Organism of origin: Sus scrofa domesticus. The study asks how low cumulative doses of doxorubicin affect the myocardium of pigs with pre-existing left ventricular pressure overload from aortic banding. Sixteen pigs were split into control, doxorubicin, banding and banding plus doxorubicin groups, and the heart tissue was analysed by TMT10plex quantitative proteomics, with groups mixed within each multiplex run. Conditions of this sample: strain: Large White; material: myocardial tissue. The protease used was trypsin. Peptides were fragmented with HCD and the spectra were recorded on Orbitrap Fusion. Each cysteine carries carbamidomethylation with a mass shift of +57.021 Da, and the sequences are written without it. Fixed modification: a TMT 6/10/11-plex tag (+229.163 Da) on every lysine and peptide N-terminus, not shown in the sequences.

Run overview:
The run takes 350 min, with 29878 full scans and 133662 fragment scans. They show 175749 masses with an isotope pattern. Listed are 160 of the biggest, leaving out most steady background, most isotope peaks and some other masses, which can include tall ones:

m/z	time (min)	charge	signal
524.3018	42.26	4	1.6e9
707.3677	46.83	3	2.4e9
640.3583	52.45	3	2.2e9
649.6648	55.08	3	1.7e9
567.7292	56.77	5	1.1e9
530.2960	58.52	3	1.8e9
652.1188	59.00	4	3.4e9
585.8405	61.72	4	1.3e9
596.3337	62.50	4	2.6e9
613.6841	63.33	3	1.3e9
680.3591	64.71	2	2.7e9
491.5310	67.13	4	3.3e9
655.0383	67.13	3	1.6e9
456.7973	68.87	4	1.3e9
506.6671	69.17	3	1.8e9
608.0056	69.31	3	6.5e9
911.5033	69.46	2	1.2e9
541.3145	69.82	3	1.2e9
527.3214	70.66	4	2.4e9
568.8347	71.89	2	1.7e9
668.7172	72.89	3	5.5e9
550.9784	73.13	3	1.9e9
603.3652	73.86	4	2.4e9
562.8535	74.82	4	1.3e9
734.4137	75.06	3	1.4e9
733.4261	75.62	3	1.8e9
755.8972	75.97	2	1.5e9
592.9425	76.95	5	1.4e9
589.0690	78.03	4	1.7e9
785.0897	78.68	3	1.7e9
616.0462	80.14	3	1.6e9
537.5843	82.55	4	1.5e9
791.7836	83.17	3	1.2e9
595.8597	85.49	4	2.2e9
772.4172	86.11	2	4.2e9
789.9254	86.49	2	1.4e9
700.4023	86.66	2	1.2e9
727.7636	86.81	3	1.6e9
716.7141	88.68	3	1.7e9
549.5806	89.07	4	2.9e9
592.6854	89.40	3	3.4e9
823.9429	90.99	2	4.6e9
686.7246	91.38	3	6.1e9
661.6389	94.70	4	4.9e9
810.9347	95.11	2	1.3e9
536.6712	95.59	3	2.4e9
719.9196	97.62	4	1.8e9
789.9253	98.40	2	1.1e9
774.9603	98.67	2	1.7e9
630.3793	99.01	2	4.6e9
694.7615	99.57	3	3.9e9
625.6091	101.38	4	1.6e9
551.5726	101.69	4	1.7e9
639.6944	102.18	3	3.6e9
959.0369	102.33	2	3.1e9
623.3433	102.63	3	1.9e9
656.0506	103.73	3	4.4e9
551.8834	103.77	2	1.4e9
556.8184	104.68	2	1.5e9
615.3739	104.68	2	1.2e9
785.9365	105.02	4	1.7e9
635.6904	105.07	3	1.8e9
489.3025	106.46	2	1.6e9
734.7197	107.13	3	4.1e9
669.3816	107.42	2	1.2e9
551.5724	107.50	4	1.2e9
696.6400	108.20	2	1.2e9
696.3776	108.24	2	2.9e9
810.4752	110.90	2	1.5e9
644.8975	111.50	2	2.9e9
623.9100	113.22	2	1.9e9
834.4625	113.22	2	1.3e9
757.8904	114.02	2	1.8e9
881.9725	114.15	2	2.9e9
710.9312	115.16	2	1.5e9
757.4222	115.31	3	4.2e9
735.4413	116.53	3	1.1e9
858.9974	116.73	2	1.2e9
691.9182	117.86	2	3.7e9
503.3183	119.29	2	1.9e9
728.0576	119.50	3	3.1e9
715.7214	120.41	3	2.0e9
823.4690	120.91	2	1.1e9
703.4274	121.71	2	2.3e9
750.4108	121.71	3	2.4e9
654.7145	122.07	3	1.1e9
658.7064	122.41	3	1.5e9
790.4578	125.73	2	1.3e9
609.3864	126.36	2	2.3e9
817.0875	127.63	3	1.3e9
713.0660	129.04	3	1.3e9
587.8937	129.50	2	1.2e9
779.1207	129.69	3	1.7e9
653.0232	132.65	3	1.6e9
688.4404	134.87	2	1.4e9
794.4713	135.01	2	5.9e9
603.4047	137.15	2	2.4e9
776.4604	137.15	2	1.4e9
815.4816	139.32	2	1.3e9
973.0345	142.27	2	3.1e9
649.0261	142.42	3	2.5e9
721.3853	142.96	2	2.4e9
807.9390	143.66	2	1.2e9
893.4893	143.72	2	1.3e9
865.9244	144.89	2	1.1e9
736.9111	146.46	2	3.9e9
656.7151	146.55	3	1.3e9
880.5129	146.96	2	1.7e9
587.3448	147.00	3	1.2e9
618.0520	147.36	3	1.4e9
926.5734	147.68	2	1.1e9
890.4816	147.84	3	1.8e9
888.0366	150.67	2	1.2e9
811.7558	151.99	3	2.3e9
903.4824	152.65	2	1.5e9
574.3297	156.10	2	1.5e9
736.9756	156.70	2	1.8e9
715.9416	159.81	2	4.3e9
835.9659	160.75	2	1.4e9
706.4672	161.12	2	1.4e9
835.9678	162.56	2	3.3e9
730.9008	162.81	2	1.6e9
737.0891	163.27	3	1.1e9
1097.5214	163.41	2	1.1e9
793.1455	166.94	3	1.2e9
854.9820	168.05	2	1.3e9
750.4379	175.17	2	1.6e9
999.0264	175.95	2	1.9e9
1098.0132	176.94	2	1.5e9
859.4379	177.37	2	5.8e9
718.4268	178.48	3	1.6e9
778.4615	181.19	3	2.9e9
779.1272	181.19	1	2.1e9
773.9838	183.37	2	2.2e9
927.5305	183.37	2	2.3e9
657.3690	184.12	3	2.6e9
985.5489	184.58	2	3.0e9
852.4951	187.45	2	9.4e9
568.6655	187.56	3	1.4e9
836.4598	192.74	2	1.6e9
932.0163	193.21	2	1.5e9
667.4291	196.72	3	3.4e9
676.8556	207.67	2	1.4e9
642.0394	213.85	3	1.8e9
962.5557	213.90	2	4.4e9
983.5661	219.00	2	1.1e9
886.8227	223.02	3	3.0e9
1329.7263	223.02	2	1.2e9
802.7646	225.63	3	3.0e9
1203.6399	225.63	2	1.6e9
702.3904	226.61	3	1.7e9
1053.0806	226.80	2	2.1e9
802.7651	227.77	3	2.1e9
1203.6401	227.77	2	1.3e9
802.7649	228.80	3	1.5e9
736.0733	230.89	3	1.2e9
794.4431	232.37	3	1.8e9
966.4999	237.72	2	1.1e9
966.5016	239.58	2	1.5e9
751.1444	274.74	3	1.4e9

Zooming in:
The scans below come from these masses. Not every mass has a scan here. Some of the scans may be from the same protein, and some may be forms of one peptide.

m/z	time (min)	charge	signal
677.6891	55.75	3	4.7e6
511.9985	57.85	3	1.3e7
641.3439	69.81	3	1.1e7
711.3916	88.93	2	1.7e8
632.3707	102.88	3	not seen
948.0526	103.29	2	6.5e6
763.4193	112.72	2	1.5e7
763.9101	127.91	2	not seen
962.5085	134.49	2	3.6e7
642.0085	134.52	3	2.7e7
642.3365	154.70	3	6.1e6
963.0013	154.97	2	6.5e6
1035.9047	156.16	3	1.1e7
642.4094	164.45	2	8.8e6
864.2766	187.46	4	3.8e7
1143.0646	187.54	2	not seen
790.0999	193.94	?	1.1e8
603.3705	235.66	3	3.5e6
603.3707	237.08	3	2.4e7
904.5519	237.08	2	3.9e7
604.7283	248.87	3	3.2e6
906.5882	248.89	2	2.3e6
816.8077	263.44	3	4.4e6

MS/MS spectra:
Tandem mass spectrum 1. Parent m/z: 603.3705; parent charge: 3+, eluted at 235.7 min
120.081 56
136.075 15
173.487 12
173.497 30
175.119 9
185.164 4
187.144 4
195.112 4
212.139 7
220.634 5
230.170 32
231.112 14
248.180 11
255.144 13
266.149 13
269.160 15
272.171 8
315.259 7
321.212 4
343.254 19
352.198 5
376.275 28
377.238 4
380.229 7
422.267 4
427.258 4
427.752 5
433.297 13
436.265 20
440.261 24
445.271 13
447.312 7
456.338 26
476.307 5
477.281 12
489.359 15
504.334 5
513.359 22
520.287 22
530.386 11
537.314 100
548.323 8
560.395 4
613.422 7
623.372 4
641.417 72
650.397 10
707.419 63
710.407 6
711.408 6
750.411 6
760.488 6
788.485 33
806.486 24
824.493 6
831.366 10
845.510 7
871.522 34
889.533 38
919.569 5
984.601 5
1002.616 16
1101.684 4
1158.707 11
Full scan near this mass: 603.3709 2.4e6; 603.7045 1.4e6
Matches:
  LLGQFTLVGIPPAPR | confident
Source protein: Stress-70 protein, mitochondrial (HSPA9, A0A287ADJ2)
Identified fragments: imm(F) 120.081, y1 175.119, internal PP 195.112, y4(2+) 220.634, cleaved tag 230.170, y2-NH3 255.144, internal PPA 266.149, y5(2+) 269.160, y2 272.171, a1 315.259, b1 343.254, y4 440.261, b2 456.338, b3 513.359, y5-NH3 520.287, y5 537.314, a4 613.422, b4 641.417, y6 650.397, y7 707.419, a5 760.488, b5 788.485, y8 806.486, b6-H2O 871.522, b6 889.533, y9 919.569, b7-H2O 984.601, b7 1002.616, b8 1101.684, b9 1158.707

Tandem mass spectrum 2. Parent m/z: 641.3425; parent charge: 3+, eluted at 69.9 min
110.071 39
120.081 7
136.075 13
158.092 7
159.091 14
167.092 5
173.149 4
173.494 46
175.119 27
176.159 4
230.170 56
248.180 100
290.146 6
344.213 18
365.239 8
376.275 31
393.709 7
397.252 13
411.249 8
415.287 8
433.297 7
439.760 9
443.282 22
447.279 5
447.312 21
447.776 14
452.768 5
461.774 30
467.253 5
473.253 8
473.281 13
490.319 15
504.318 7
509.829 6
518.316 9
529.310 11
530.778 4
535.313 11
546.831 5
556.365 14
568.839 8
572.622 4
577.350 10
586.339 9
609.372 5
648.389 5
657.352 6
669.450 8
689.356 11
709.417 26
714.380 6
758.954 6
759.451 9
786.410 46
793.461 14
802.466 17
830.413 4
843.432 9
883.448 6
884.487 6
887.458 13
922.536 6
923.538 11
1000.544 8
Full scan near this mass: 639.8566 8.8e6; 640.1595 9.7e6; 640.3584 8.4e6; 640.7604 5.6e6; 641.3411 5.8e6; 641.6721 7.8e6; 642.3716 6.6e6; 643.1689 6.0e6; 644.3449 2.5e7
Matches: unknown

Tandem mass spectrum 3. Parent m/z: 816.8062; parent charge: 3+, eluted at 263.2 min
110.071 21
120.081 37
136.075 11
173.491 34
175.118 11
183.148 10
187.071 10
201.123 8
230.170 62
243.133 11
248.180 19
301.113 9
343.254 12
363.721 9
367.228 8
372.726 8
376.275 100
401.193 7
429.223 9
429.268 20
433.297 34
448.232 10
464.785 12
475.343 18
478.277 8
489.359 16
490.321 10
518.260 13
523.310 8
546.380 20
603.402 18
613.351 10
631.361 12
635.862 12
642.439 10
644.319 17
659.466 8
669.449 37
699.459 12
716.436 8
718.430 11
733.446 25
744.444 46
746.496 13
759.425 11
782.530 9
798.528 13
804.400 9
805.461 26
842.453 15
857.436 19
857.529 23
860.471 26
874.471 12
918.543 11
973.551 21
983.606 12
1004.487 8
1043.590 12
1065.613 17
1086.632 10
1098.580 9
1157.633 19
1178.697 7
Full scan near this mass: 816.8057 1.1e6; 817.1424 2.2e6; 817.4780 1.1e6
Matches:
  QATTIIADNIIFLSDQVK | confident
Source protein: Single-stranded DNA-binding protein (SSBP1, A0A8D1Z1T2)
Identified fragments: imm(F) 120.081, cleaved tag 230.170, internal ADN 301.113, y1 376.275, b2 429.268, y2 475.343, y3 603.402, b4-H2O 613.351, b4 631.361, y4 718.430, b5 744.444, y5 805.461, b6 857.529, y6 918.543, b8 1043.590, y7 1065.613, b9 1157.633, y8 1178.697
Probable co-eluting peptide: IFPGDTILETGEVIPLM[Oxidation]K, charge 3, m/z 816.47; its peaks: b2 490.321, y2 523.310, y4 733.446, b5 759.425, b6 860.471, b7 973.551, b8 1086.632

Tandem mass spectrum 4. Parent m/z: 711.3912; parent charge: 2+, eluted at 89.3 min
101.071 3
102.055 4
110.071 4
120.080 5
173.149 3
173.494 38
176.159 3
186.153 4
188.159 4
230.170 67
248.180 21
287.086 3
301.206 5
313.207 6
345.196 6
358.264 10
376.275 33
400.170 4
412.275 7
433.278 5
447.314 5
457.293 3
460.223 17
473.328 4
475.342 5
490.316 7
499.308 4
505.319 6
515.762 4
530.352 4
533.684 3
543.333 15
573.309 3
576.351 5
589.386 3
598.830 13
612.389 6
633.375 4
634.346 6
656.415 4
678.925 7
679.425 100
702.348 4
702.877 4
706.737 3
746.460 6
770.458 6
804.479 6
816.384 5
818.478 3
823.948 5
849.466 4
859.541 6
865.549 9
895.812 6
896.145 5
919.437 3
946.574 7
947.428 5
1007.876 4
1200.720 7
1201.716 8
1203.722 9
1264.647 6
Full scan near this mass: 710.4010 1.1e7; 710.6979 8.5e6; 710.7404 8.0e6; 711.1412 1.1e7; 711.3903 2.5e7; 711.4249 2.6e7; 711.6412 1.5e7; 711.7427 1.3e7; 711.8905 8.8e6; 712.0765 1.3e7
Matches:
  DDIENMVK | fairly confident
Source protein: Stress-70 protein, mitochondrial (HSPA9, A0A287ADJ2)
Identified fragments: imm(E) 102.055, cleaved tag 230.170, b1 345.196, y1-H2O 358.264, y1 376.275, b2 460.223, y2 475.342, b3 573.309, b4 702.348, p-NH3(2+) 702.877, b5 816.384, y5 849.466, a6 919.437, b6 947.428
Probable co-eluting peptide: M[Oxidation]VSLLQEK, charge 2, m/z 711.42; its peaks: y2 505.319, y3 633.375, y4 746.460, y5 859.541, y6 946.574

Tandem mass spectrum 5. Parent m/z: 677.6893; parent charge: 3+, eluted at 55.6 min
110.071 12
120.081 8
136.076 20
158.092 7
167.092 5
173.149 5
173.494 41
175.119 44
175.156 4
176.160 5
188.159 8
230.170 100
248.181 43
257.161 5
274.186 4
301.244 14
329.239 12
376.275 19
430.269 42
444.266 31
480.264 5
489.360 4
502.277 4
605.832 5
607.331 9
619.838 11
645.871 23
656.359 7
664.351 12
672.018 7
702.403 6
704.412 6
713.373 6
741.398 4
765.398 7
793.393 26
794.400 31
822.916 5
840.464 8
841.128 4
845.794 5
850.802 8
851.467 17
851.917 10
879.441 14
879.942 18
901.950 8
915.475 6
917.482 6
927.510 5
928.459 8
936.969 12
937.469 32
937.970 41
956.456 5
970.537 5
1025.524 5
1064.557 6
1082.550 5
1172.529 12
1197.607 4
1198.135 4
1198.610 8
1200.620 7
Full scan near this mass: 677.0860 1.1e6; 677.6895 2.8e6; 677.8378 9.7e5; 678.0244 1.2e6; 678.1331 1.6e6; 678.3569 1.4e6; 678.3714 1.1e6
Matches:
  VDYGEYTDKNNVR | confident
Source protein: Single-stranded DNA-binding protein (SSBP1, A0A8D1Z1T2)
Identified fragments: imm(Y) 136.076, y1-NH3 158.092, y1 175.119, cleaved tag 230.170, y2-NH3 257.161, y2 274.186, a1 301.244, b1 329.239, y5(2+) 430.269, b2 444.266, y4 502.277, b3 607.331, y8(2+) 619.838, b4 664.351, p-NH3(3+) 672.018, b9(2+) 765.398, b5 793.393, y11(2+) 794.400, y12(2+) 851.917, b11(2+) 879.441, b11(2+) M+1 879.942, a6 928.459, b6 956.456, b8 1172.529

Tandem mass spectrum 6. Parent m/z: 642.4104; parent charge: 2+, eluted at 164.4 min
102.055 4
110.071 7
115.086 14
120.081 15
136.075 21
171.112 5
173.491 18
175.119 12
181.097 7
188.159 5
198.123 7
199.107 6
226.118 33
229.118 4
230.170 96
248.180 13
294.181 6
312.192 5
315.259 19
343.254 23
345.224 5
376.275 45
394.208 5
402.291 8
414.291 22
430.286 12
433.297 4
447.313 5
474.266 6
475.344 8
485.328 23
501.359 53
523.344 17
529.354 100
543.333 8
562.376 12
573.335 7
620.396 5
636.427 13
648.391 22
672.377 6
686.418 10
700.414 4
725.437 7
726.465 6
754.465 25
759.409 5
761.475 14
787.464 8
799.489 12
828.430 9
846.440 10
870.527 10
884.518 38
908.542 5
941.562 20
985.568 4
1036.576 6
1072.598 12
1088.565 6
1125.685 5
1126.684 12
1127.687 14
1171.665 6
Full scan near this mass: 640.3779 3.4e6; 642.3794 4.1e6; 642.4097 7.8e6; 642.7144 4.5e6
Matches:
  IAAYLFK | confident
Source protein: Clathrin heavy chain (A0A4X1SSY6)
Identified fragments: imm(F) 120.081, imm(Y) 136.075, cleaved tag 230.170, a1 315.259, b1 343.254, y1 376.275, b2 414.291, b3 485.328, y2 523.344, a4 620.396, y3 636.427, b4 648.391, b5 761.475, y4 799.489, y5 870.527, b6 908.542, y6 941.562

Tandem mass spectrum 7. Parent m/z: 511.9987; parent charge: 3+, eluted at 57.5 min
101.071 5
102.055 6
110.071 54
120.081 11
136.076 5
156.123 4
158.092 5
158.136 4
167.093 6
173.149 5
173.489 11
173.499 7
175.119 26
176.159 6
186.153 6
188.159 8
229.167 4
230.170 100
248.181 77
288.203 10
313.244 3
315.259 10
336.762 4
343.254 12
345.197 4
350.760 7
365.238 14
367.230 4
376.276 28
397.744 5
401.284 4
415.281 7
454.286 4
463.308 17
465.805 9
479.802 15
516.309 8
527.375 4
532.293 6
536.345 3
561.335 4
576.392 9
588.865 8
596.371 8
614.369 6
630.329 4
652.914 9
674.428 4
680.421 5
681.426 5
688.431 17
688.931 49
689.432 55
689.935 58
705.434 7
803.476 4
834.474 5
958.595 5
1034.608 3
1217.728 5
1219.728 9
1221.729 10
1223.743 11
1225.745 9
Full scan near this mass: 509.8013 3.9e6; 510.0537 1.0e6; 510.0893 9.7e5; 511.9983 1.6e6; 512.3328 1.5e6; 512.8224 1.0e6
Matches:
  LKEEISK | confident
Source protein: Stress-70 protein, mitochondrial (HSPA9, A0A287ADJ2)
Identified fragments: imm(E) 102.055, cleaved tag 230.170, a1 315.259, b1 343.254, b2(2+) 350.760, y1 376.276, b3(2+) 415.281, y2 463.308, b4(2+) 479.802, b5(2+) 536.345, y3 576.392, y6(2+) 596.371, y4 705.434, y5 834.474, b4 958.595

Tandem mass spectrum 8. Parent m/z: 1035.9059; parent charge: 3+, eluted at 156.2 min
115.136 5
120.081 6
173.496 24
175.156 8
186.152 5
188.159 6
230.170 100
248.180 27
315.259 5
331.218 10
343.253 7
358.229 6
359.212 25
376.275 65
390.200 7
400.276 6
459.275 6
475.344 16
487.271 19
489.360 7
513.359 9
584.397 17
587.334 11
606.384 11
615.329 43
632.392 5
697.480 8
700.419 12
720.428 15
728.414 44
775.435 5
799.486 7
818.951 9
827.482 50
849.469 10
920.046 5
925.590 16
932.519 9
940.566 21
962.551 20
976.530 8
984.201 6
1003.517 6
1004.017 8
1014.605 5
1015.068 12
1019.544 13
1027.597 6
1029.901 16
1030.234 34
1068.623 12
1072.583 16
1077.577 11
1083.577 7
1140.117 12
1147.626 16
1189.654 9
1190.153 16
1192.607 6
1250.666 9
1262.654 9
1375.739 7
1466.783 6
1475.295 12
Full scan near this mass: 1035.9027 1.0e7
Relative to scan 4, this peptide measures about 1683.93 Da heavier. Recurring here: that scan's y1, y2 and y5.
Matches:
  EQQIVIQSSGGLSKDDIENMVK | confident
Source protein: Stress-70 protein, mitochondrial (HSPA9, A0A287ADJ2)
Identified fragments: cleaved tag 230.170, a1 331.218, b1 359.212, y1 376.275, a2 459.275, y2 475.344, b2 487.271, a3 587.334, y3 606.384, b3 615.329, a4 700.419, y4 720.428, b4 728.414, y9(2+) 775.435, a5 799.486, y10(2+) 818.951, b5 827.482, y5 849.469, y13(2+) 932.519, b6 940.566, y6 962.551, b15(2+) 1015.068, y15(2+) 1019.544, p-H2O(3+) 1029.901, p-NH3(3+) 1030.234, b7 1068.623, b16(2+) 1072.583, y7 1077.577, y16(2+) 1083.577, y17(2+) 1140.117, y18(2+) 1189.654, y18(2+) M+1 1190.153, y8 1192.607, b19(2+) 1250.666

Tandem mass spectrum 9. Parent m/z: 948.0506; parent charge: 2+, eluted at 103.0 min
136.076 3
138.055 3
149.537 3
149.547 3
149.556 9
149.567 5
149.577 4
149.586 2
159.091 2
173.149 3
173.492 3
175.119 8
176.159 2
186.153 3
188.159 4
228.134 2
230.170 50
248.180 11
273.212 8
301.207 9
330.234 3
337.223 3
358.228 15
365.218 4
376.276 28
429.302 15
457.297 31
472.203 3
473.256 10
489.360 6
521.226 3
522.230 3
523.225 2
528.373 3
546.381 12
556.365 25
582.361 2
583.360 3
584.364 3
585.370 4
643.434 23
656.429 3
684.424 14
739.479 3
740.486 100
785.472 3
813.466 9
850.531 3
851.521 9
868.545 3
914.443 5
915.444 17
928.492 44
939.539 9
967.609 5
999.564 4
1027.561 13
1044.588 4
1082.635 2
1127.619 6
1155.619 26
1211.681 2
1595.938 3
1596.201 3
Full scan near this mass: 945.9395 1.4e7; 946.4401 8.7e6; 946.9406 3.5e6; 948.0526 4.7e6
Matches:
  AGVVQEDVQPPGLK | confident
Source protein: Small integral membrane protein 20 (SMIM20, A0A4X1V8N2)
Identified fragments: internal VQ 228.134, cleaved tag 230.170, a1 273.212, b1 301.207, a2 330.234, b2 358.228, internal PPGL 365.218, y1 376.276, a3 429.302, b3 457.297, internal VQED 472.203, y2 489.360, y3-H2O 528.373, y3 546.381, b4 556.365, y4 643.434, a5 656.429, b5 684.424, y5 740.486, a6 785.472, b6 813.466, y6-NH3 851.521, y6 868.545, b7 928.492, p-NH3(2+) 939.539, y7 967.609, a8 999.564, b8 1027.561, y8 1082.635, a9 1127.619, b9 1155.619, y9 1211.681

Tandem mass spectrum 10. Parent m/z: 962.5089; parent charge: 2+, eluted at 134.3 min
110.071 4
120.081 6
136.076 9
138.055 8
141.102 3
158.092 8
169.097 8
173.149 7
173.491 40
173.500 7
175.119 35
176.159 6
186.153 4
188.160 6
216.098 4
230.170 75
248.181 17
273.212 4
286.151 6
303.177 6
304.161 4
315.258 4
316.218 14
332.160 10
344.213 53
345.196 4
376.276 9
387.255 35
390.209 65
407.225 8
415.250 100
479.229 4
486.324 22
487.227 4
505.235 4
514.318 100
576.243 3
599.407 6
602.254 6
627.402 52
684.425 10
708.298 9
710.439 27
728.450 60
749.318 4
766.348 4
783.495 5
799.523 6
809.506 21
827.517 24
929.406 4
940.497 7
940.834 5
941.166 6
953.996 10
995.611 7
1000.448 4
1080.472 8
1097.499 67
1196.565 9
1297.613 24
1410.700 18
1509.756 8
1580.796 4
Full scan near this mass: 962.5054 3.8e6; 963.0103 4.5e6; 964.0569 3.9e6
Matches:
  NAVITVPAYFNDSQR | confident
Source protein: Stress-70 protein, mitochondrial (HSPA9, A0A287ADJ2) (or a close relative)
Identified fragments: imm(F) 120.081, imm(Y) 136.076, internal PA-CO 141.102, y1-NH3 158.092, internal PA 169.097, y1 175.119, internal SQ 216.098, cleaved tag 230.170, y2-NH3 286.151, y2 303.177, a1 316.218, internal PAY 332.160, b1 344.213, a2 387.255, y3 390.209, b2 415.250, internal PAYF 479.229, a3 486.324, y4-H2O 487.227, y4 505.235, b3 514.318, a4 599.407, y5-NH3 602.254, b4 627.402, internal PAYFND 708.298, b5-H2O 710.439, b5 728.450, y6-NH3 749.318, y6 766.348, a6 799.523, b6-H2O 809.506, b6 827.517, y7 929.406, p-NH3(2+) 953.996, b8 995.611, y8 1000.448, y9-NH3 1080.472, y9 1097.499, y10 1196.565, y11 1297.613, y12 1410.700, y13 1509.756, y14 1580.796

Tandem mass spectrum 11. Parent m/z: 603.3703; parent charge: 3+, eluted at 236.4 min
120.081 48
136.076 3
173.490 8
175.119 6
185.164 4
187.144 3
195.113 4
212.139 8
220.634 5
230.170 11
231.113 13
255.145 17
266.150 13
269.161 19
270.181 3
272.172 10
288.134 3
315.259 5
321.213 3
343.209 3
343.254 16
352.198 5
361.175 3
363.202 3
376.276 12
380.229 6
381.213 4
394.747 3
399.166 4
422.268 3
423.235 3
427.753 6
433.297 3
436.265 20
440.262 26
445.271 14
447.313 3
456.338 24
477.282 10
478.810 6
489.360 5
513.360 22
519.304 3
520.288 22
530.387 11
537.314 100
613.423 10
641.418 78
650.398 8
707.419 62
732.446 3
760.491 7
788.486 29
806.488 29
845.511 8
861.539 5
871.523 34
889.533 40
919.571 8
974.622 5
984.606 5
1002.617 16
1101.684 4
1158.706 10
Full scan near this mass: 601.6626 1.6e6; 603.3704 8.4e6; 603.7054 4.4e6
Same precursor as scan 1. Recurring here: that scan's y4, y4(2+), y5, y5(2+), y6, y7, y8 and y9.
Matches:
  LLGQFTLVGIPPAPR | confident
Source protein: Stress-70 protein, mitochondrial (HSPA9, A0A287ADJ2)
Identified fragments: imm(F) 120.081, y1 175.119, internal PP 195.113, y4(2+) 220.634, cleaved tag 230.170, y2-NH3 255.145, internal PPA 266.150, y5(2+) 269.161, internal LVG 270.181, y2 272.172, a1 315.259, y3 343.209, b1 343.254, internal PPAP 363.202, y4-NH3 423.235, y4 440.262, b2 456.338, b3 513.360, y5-NH3 520.288, y5 537.314, a4 613.423, b4 641.418, y6 650.398, y7 707.419, a5 760.491, b5 788.486, y8 806.488, a6 861.539, b6-H2O 871.523, b6 889.533, y9 919.571, a7 974.622, b7-H2O 984.606, b7 1002.617, b8 1101.684, b9 1158.706

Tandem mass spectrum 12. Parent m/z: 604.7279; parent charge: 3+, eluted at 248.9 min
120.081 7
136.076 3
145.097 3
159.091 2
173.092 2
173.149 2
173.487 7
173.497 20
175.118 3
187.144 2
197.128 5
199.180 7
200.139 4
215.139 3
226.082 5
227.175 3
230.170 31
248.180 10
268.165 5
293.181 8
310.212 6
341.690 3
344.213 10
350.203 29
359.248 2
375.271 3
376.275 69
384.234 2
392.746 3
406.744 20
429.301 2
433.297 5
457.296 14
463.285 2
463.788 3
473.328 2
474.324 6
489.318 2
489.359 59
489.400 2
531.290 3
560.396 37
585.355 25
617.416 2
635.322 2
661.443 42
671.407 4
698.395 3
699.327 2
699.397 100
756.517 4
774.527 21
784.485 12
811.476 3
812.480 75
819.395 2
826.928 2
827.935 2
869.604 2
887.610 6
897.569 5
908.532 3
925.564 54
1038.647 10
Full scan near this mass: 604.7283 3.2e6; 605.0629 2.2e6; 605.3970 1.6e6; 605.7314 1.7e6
Matches:
  NLQNLLILTAIK | confident
Source protein: Clathrin heavy chain (A0A4X1SSY6)
Identified fragments: internal TA-CO 145.097, internal TA 173.092, internal LT-CO 187.144, internal LT-H2O 197.128, internal LL-CO 199.180, internal LT 215.139, internal LL 227.175, cleaved tag 230.170, b1 344.213, y1-NH3 359.248, y1 376.275, a2 429.301, b2 457.296, y2 489.359, y3 560.396, b3 585.355, y4 661.443, b4 699.397, y5-H2O 756.517, y5 774.527, a5 784.485, b5 812.480, y6-H2O 869.604, y6 887.610, a6 897.569, b6-NH3 908.532, b6 925.564, b7 1038.647

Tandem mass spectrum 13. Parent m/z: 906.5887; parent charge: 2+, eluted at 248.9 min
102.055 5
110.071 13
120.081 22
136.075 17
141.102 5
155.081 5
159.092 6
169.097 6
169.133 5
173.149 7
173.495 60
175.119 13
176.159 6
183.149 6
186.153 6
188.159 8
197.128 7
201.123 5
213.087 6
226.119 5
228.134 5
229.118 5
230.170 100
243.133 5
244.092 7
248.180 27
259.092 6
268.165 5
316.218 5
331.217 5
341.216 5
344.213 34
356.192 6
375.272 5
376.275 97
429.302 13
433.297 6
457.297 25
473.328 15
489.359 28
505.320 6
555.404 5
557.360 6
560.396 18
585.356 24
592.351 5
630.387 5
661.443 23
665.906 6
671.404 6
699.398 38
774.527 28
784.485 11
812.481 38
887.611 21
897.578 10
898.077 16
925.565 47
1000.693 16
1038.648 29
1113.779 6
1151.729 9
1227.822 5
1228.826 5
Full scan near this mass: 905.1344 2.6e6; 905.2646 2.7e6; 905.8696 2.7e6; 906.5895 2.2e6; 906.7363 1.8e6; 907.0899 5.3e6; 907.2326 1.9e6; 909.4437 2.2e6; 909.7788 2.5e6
Same neutral mass as scan 12, at another charge and at about the same time. The peaks in common include scan 12's b6, b7, y1, y2, y3, y4, y5 and y6.
Matches:
  NLQNLLILTAIK | confident
Source protein: Clathrin heavy chain (A0A4X1SSY6)
Identified fragments: internal NL 228.134, cleaved tag 230.170, a1 316.218, internal NLL 341.216, b1 344.213, internal LQN 356.192, y1 376.275, a2 429.302, b2 457.297, y2 489.359, a3 557.360, y3 560.396, b3 585.356, y4 661.443, a4 671.404, b4 699.398, y5 774.527, a5 784.485, b5 812.481, y6 887.611, p-H2O(2+) 897.578, p-NH3(2+) 898.077, b6 925.565, y7 1000.693, b7 1038.648, y8 1113.779, b8 1151.729, y9 1227.822, y9 M+1 1228.826

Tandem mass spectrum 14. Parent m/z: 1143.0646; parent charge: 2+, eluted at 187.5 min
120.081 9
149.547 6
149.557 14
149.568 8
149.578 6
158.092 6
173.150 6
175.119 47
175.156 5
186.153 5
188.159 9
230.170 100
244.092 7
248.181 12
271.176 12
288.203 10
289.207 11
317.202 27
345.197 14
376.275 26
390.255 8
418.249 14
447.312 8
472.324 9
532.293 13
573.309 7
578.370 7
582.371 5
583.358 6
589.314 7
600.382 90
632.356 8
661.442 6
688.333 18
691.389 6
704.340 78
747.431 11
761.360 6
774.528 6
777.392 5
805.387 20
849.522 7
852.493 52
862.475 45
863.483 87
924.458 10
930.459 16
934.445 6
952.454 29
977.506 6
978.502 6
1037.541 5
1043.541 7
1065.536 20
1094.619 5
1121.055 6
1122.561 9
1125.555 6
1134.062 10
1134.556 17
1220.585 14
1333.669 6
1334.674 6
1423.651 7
Matches:
  STNGDTFLGGEDFDQALLR | confident
Source protein: Stress-70 protein, mitochondrial (HSPA9, A0A287ADJ2)
Identified fragments: imm(F) 120.081, y1-NH3 158.092, y1 175.119, cleaved tag 230.170, internal DQ 244.092, y2-NH3 271.176, y2 288.203, a1 289.207, b1 317.202, a2 390.255, b2 418.249, y4 472.324, b3 532.293, y5-NH3 583.358, b4 589.314, y5 600.382, b5 704.340, a6 777.392, b6 805.387, y7 862.475, a7 924.458, y17(2+) 934.445, b7 952.454, y8 977.506, y8 M+1 978.502, a8 1037.541, b8 1065.536, b9 1122.561, p-H2O(2+) 1134.062, p-NH3(2+) 1134.556, y11 1220.585, y12 1333.669, y12 M+1 1334.674, b12 1423.651

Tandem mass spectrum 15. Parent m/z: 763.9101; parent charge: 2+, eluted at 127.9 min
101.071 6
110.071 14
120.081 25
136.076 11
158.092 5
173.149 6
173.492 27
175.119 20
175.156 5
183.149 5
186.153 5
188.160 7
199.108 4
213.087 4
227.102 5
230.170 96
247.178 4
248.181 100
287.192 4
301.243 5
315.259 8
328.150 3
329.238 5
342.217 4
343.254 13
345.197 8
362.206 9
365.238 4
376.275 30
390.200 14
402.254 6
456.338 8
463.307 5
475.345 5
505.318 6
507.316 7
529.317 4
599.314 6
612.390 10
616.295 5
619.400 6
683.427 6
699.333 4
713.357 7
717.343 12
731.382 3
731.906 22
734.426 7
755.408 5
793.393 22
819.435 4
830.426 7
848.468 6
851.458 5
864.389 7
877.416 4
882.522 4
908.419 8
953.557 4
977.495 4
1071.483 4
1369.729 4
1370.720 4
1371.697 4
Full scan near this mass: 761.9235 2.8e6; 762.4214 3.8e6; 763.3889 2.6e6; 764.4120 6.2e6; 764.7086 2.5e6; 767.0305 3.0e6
Matches:
  LLYN[Deamidated]NVSNFGR | confident
Source protein: Clathrin heavy chain (A0A4X1SSY6)
Identified fragments: imm(F) 120.081, imm(Y) 136.076, y1-NH3 158.092, y1 175.119, cleaved tag 230.170, a1 315.259, b1 343.254, b2 456.338, b3 619.400, b4 734.426, y7 793.393, b5 848.468, y8 908.419, y9 1071.483

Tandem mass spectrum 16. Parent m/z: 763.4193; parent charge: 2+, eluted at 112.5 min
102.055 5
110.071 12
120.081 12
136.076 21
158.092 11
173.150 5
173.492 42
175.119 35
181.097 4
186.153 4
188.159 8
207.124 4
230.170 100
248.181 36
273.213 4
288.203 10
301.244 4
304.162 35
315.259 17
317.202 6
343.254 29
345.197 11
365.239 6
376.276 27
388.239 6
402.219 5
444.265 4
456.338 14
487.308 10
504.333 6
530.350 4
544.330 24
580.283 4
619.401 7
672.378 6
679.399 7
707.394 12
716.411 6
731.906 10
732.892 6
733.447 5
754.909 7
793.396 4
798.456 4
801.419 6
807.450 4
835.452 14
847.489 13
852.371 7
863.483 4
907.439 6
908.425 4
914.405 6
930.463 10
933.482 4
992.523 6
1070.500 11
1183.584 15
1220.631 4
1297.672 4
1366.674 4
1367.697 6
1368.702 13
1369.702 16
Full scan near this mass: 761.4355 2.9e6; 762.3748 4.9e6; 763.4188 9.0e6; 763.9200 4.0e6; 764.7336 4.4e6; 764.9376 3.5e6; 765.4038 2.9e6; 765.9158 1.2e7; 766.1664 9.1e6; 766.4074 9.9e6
Against scan 15, this peptide measures about 0.98 Da lighter. Recurring here: scan 15's b1, b2, b3, y1 and y7. Moved by the same mass: that scan's b4 to 733.447, b5 to 847.489, y8 to 907.439, y9 to 1070.500.
Matches:
  LLYNNVSNFGR | confident
Source protein: Clathrin heavy chain (A0A4X1SSY6)
Identified fragments: imm(F) 120.081, imm(Y) 136.076, y1-NH3 158.092, y1 175.119, cleaved tag 230.170, a1 315.259, b1 343.254, b2 456.338, y5 580.283, b3 619.401, b4-NH3 716.411, b4 733.447, p-NH3(2+) 754.909, y7 793.396, b5 847.489, y8 907.439, y9 1070.500, y10 1183.584

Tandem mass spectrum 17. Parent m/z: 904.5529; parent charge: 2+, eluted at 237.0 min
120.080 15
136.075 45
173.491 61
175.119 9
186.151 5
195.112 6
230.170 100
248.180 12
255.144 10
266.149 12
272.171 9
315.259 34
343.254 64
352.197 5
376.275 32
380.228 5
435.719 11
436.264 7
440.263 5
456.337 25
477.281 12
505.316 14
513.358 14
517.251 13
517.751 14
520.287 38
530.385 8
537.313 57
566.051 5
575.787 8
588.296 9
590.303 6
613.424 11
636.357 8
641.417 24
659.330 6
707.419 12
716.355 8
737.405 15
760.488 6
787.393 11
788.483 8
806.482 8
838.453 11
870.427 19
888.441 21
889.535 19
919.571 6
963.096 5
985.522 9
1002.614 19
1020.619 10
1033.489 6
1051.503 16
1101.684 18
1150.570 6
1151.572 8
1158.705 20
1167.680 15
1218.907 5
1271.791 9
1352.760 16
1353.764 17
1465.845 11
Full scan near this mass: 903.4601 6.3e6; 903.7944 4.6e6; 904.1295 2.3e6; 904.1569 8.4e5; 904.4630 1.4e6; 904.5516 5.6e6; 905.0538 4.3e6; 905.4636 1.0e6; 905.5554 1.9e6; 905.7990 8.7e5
The same neutral mass as scan 1, at another charge. The peaks in common include that scan's b9, y1, y2, y4, y5, y7, y8 and y9.
Matches:
  LLGQFTLVGIPPAPR | confident
Source protein: Stress-70 protein, mitochondrial (HSPA9, A0A287ADJ2)
Identified fragments: imm(F) 120.080, y1 175.119, internal PP 195.112, cleaved tag 230.170, y2-NH3 255.144, internal PPA 266.149, y2 272.171, a1 315.259, b1 343.254, y4 440.263, b2 456.337, b3 513.358, y5-NH3 520.287, y5 537.313, a4 613.424, b4 641.417, y7 707.419, a5 760.488, b5 788.483, y8 806.482, b6 889.535, y9 919.571, b7 1002.614, y10 1020.619, b8 1101.684, b9 1158.705, y11 1167.680, b10 1271.791, y13 1352.760, y13 M+1 1353.764, y14 1465.845
Probable co-eluting peptide: WGDAGATYVVESTGVFTTMEK, charge 3, m/z 903.13; its peaks: y1 376.275, y2 505.316, b3 588.296, y3 636.357, b4 659.330, b5 716.355, y4 737.405, b6 787.393, y5 838.453, b7 888.441, y6 985.522, b8 1051.503, b9 1150.570

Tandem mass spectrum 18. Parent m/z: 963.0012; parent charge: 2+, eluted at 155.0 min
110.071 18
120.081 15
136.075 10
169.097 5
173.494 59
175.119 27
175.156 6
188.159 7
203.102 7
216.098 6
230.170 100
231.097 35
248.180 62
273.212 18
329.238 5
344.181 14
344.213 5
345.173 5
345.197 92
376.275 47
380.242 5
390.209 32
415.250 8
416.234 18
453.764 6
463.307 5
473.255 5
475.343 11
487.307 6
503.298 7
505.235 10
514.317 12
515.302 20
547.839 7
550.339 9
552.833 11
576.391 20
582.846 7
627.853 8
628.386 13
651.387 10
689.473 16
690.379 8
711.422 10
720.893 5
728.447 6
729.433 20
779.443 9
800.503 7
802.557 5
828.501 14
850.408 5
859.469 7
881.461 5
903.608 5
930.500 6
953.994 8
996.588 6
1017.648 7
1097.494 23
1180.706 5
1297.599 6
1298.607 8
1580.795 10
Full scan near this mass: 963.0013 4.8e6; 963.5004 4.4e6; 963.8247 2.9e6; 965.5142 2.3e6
Relative to scan 10, this peptide measures about 0.98 Da heavier. Recurring here: that scan's y1, y3, y4, y9 and y14. Shifted by that mass: that scan's b1 to 345.197, b2 to 416.234, b3 to 515.302, b4 to 628.386, b5 to 729.433.
Matches:
  N[Deamidated]AVITVPAYFNDSQR | confident
Source protein: Stress-70 protein, mitochondrial (HSPA9, A0A287ADJ2) (or a close relative)
Identified fragments: imm(F) 120.081, imm(Y) 136.075, y1 175.119, cleaved tag 230.170, b1 345.197, y3 390.209, b2 416.234, a3 487.307, y4 505.235, b3 515.302, b4 628.386, b5-H2O 711.422, b5 729.433, a6 800.503, b6 828.501, p-H2O(2+) 953.994, b8 996.588, y9 1097.494, y14 1580.795

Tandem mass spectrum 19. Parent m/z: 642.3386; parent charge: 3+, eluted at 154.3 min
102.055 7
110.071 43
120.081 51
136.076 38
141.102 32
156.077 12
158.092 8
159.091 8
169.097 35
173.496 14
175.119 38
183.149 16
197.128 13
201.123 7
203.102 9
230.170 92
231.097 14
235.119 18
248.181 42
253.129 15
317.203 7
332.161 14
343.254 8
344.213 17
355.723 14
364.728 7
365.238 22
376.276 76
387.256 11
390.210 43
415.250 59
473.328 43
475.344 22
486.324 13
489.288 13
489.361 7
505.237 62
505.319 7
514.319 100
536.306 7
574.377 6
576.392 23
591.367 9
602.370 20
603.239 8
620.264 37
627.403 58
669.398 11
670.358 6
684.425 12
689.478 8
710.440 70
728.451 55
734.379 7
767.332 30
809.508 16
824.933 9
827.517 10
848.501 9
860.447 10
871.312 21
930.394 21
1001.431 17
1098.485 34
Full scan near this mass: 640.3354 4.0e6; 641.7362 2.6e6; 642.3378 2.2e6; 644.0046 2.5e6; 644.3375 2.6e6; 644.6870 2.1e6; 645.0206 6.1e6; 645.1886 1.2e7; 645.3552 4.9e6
Same neutral mass as scan 18, in a different charge state. A modification may sit on another residue here, which would move the fragments between the two sites. Shared peaks include scan 18's y1, y3 and y4.
Matches:
  NAVITVPAYFN[Deamidated]DSQR | confident
Source protein: Stress-70 protein, mitochondrial (HSPA9, A0A287ADJ2) (or a close relative)
Identified fragments: imm(F) 120.081, imm(Y) 136.076, internal PA-CO 141.102, y1-NH3 158.092, internal PA 169.097, y1 175.119, internal VP 197.128, internal TV 201.123, cleaved tag 230.170, internal PAY 332.161, b1 344.213, a2 387.256, y3 390.210, b2 415.250, a3 486.324, y4 505.237, b3 514.319, y5-NH3 603.239, y5 620.264, b4 627.403, b5-H2O 710.440, b5 728.451, y6 767.332, b6-H2O 809.508, b6 827.517, y7 930.394, y8 1001.431, y9 1098.485

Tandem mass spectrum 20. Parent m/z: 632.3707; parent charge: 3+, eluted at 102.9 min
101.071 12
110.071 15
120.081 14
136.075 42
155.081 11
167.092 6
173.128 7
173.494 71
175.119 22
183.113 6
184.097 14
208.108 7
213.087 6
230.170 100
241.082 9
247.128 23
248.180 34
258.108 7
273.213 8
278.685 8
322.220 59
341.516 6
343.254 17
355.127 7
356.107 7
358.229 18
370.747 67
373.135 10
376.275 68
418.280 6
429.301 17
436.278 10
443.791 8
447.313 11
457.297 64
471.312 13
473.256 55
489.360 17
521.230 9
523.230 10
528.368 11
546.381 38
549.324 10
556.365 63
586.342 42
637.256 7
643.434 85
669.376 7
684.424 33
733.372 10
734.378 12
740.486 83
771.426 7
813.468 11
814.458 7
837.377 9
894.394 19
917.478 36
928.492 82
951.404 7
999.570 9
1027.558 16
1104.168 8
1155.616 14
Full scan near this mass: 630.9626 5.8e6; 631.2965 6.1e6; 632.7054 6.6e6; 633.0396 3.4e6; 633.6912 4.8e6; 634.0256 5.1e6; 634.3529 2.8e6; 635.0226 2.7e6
The same neutral mass as scan 9, in a different charge state and at about the same time. Shared peaks include that scan's b7, b8, b9, y1, y2, y3, y4 and y5.
Matches:
  AGVVQEDVQPPGLK | confident
Source protein: Small integral membrane protein 20 (SMIM20, A0A4X1V8N2)
Identified fragments: imm(Q) 101.071, internal PG 155.081, cleaved tag 230.170, internal QE 258.108, a1 273.213, y4(2+) 322.220, internal QED-H2O 355.127, b2 358.229, y5(2+) 370.747, internal QED 373.135, y1 376.275, a3 429.301, b3 457.297, y2 489.360, y3-H2O 528.368, y3 546.381, b4 556.365, y4 643.434, b5 684.424, y5 740.486, b6 813.468, b7 928.492, a8 999.570, b8 1027.558, b9 1155.616

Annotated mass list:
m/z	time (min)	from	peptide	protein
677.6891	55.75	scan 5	VDYGEYTDKNNVR	SSBP1
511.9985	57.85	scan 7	LKEEISK	HSPA9
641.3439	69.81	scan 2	not assigned	-
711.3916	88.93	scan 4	DDIENMVK	HSPA9
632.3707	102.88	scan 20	AGVVQEDVQPPGLK	SMIM20
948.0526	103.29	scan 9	AGVVQEDVQPPGLK	SMIM20
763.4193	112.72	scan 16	LLYNNVSNFGR	Clathrin heavy chain (A0A4X1SSY6)
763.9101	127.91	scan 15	LLYN[Deamidated]NVSNFGR	Clathrin heavy chain (A0A4X1SSY6)
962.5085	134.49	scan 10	NAVITVPAYFNDSQR	HSPA9 (or a close relative)
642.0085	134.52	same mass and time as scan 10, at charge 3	NAVITVPAYFNDSQR	HSPA9 (or a close relative)
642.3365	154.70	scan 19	NAVITVPAYFN[Deamidated]DSQR	HSPA9 (or a close relative)
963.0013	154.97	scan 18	N[Deamidated]AVITVPAYFNDSQR	HSPA9 (or a close relative)
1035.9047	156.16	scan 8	EQQIVIQSSGGLSKDDIENMVK	HSPA9
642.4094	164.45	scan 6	IAAYLFK	Clathrin heavy chain (A0A4X1SSY6)
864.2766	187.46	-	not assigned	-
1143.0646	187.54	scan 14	STNGDTFLGGEDFDQALLR	HSPA9
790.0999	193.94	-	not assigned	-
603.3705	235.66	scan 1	LLGQFTLVGIPPAPR	HSPA9
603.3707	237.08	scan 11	LLGQFTLVGIPPAPR	HSPA9
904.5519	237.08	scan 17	LLGQFTLVGIPPAPR	HSPA9
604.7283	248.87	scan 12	NLQNLLILTAIK	Clathrin heavy chain (A0A4X1SSY6)
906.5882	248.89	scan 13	NLQNLLILTAIK	Clathrin heavy chain (A0A4X1SSY6)
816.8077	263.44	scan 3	QATTIIADNIIFLSDQVK	SSBP1

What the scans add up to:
- Scans 1, 4, 7, 8, 10, 11, 14, 17, 18 and 19: 6 peptides of Stress-70 protein, mitochondrial (HSPA9, A0A287ADJ2). These scans cover residues 188-202, 266-284, 499-513, 542-563 and 611-617 of its 679 residues. 1 of the peptides could also come from a close relative.
- Scans 3 and 5: 2 peptides of Single-stranded DNA-binding protein (SSBP1, A0A8D1Z1T2). These scans cover residues 114-126 and 128-145 of its 148 residues.
- Scans 6, 12, 13, 15 and 16: 3 peptides of Clathrin heavy chain (A0A4X1SSY6). These scans cover residues 1117-1128, 1310-1320 and 1604-1610 of its 1776 residues.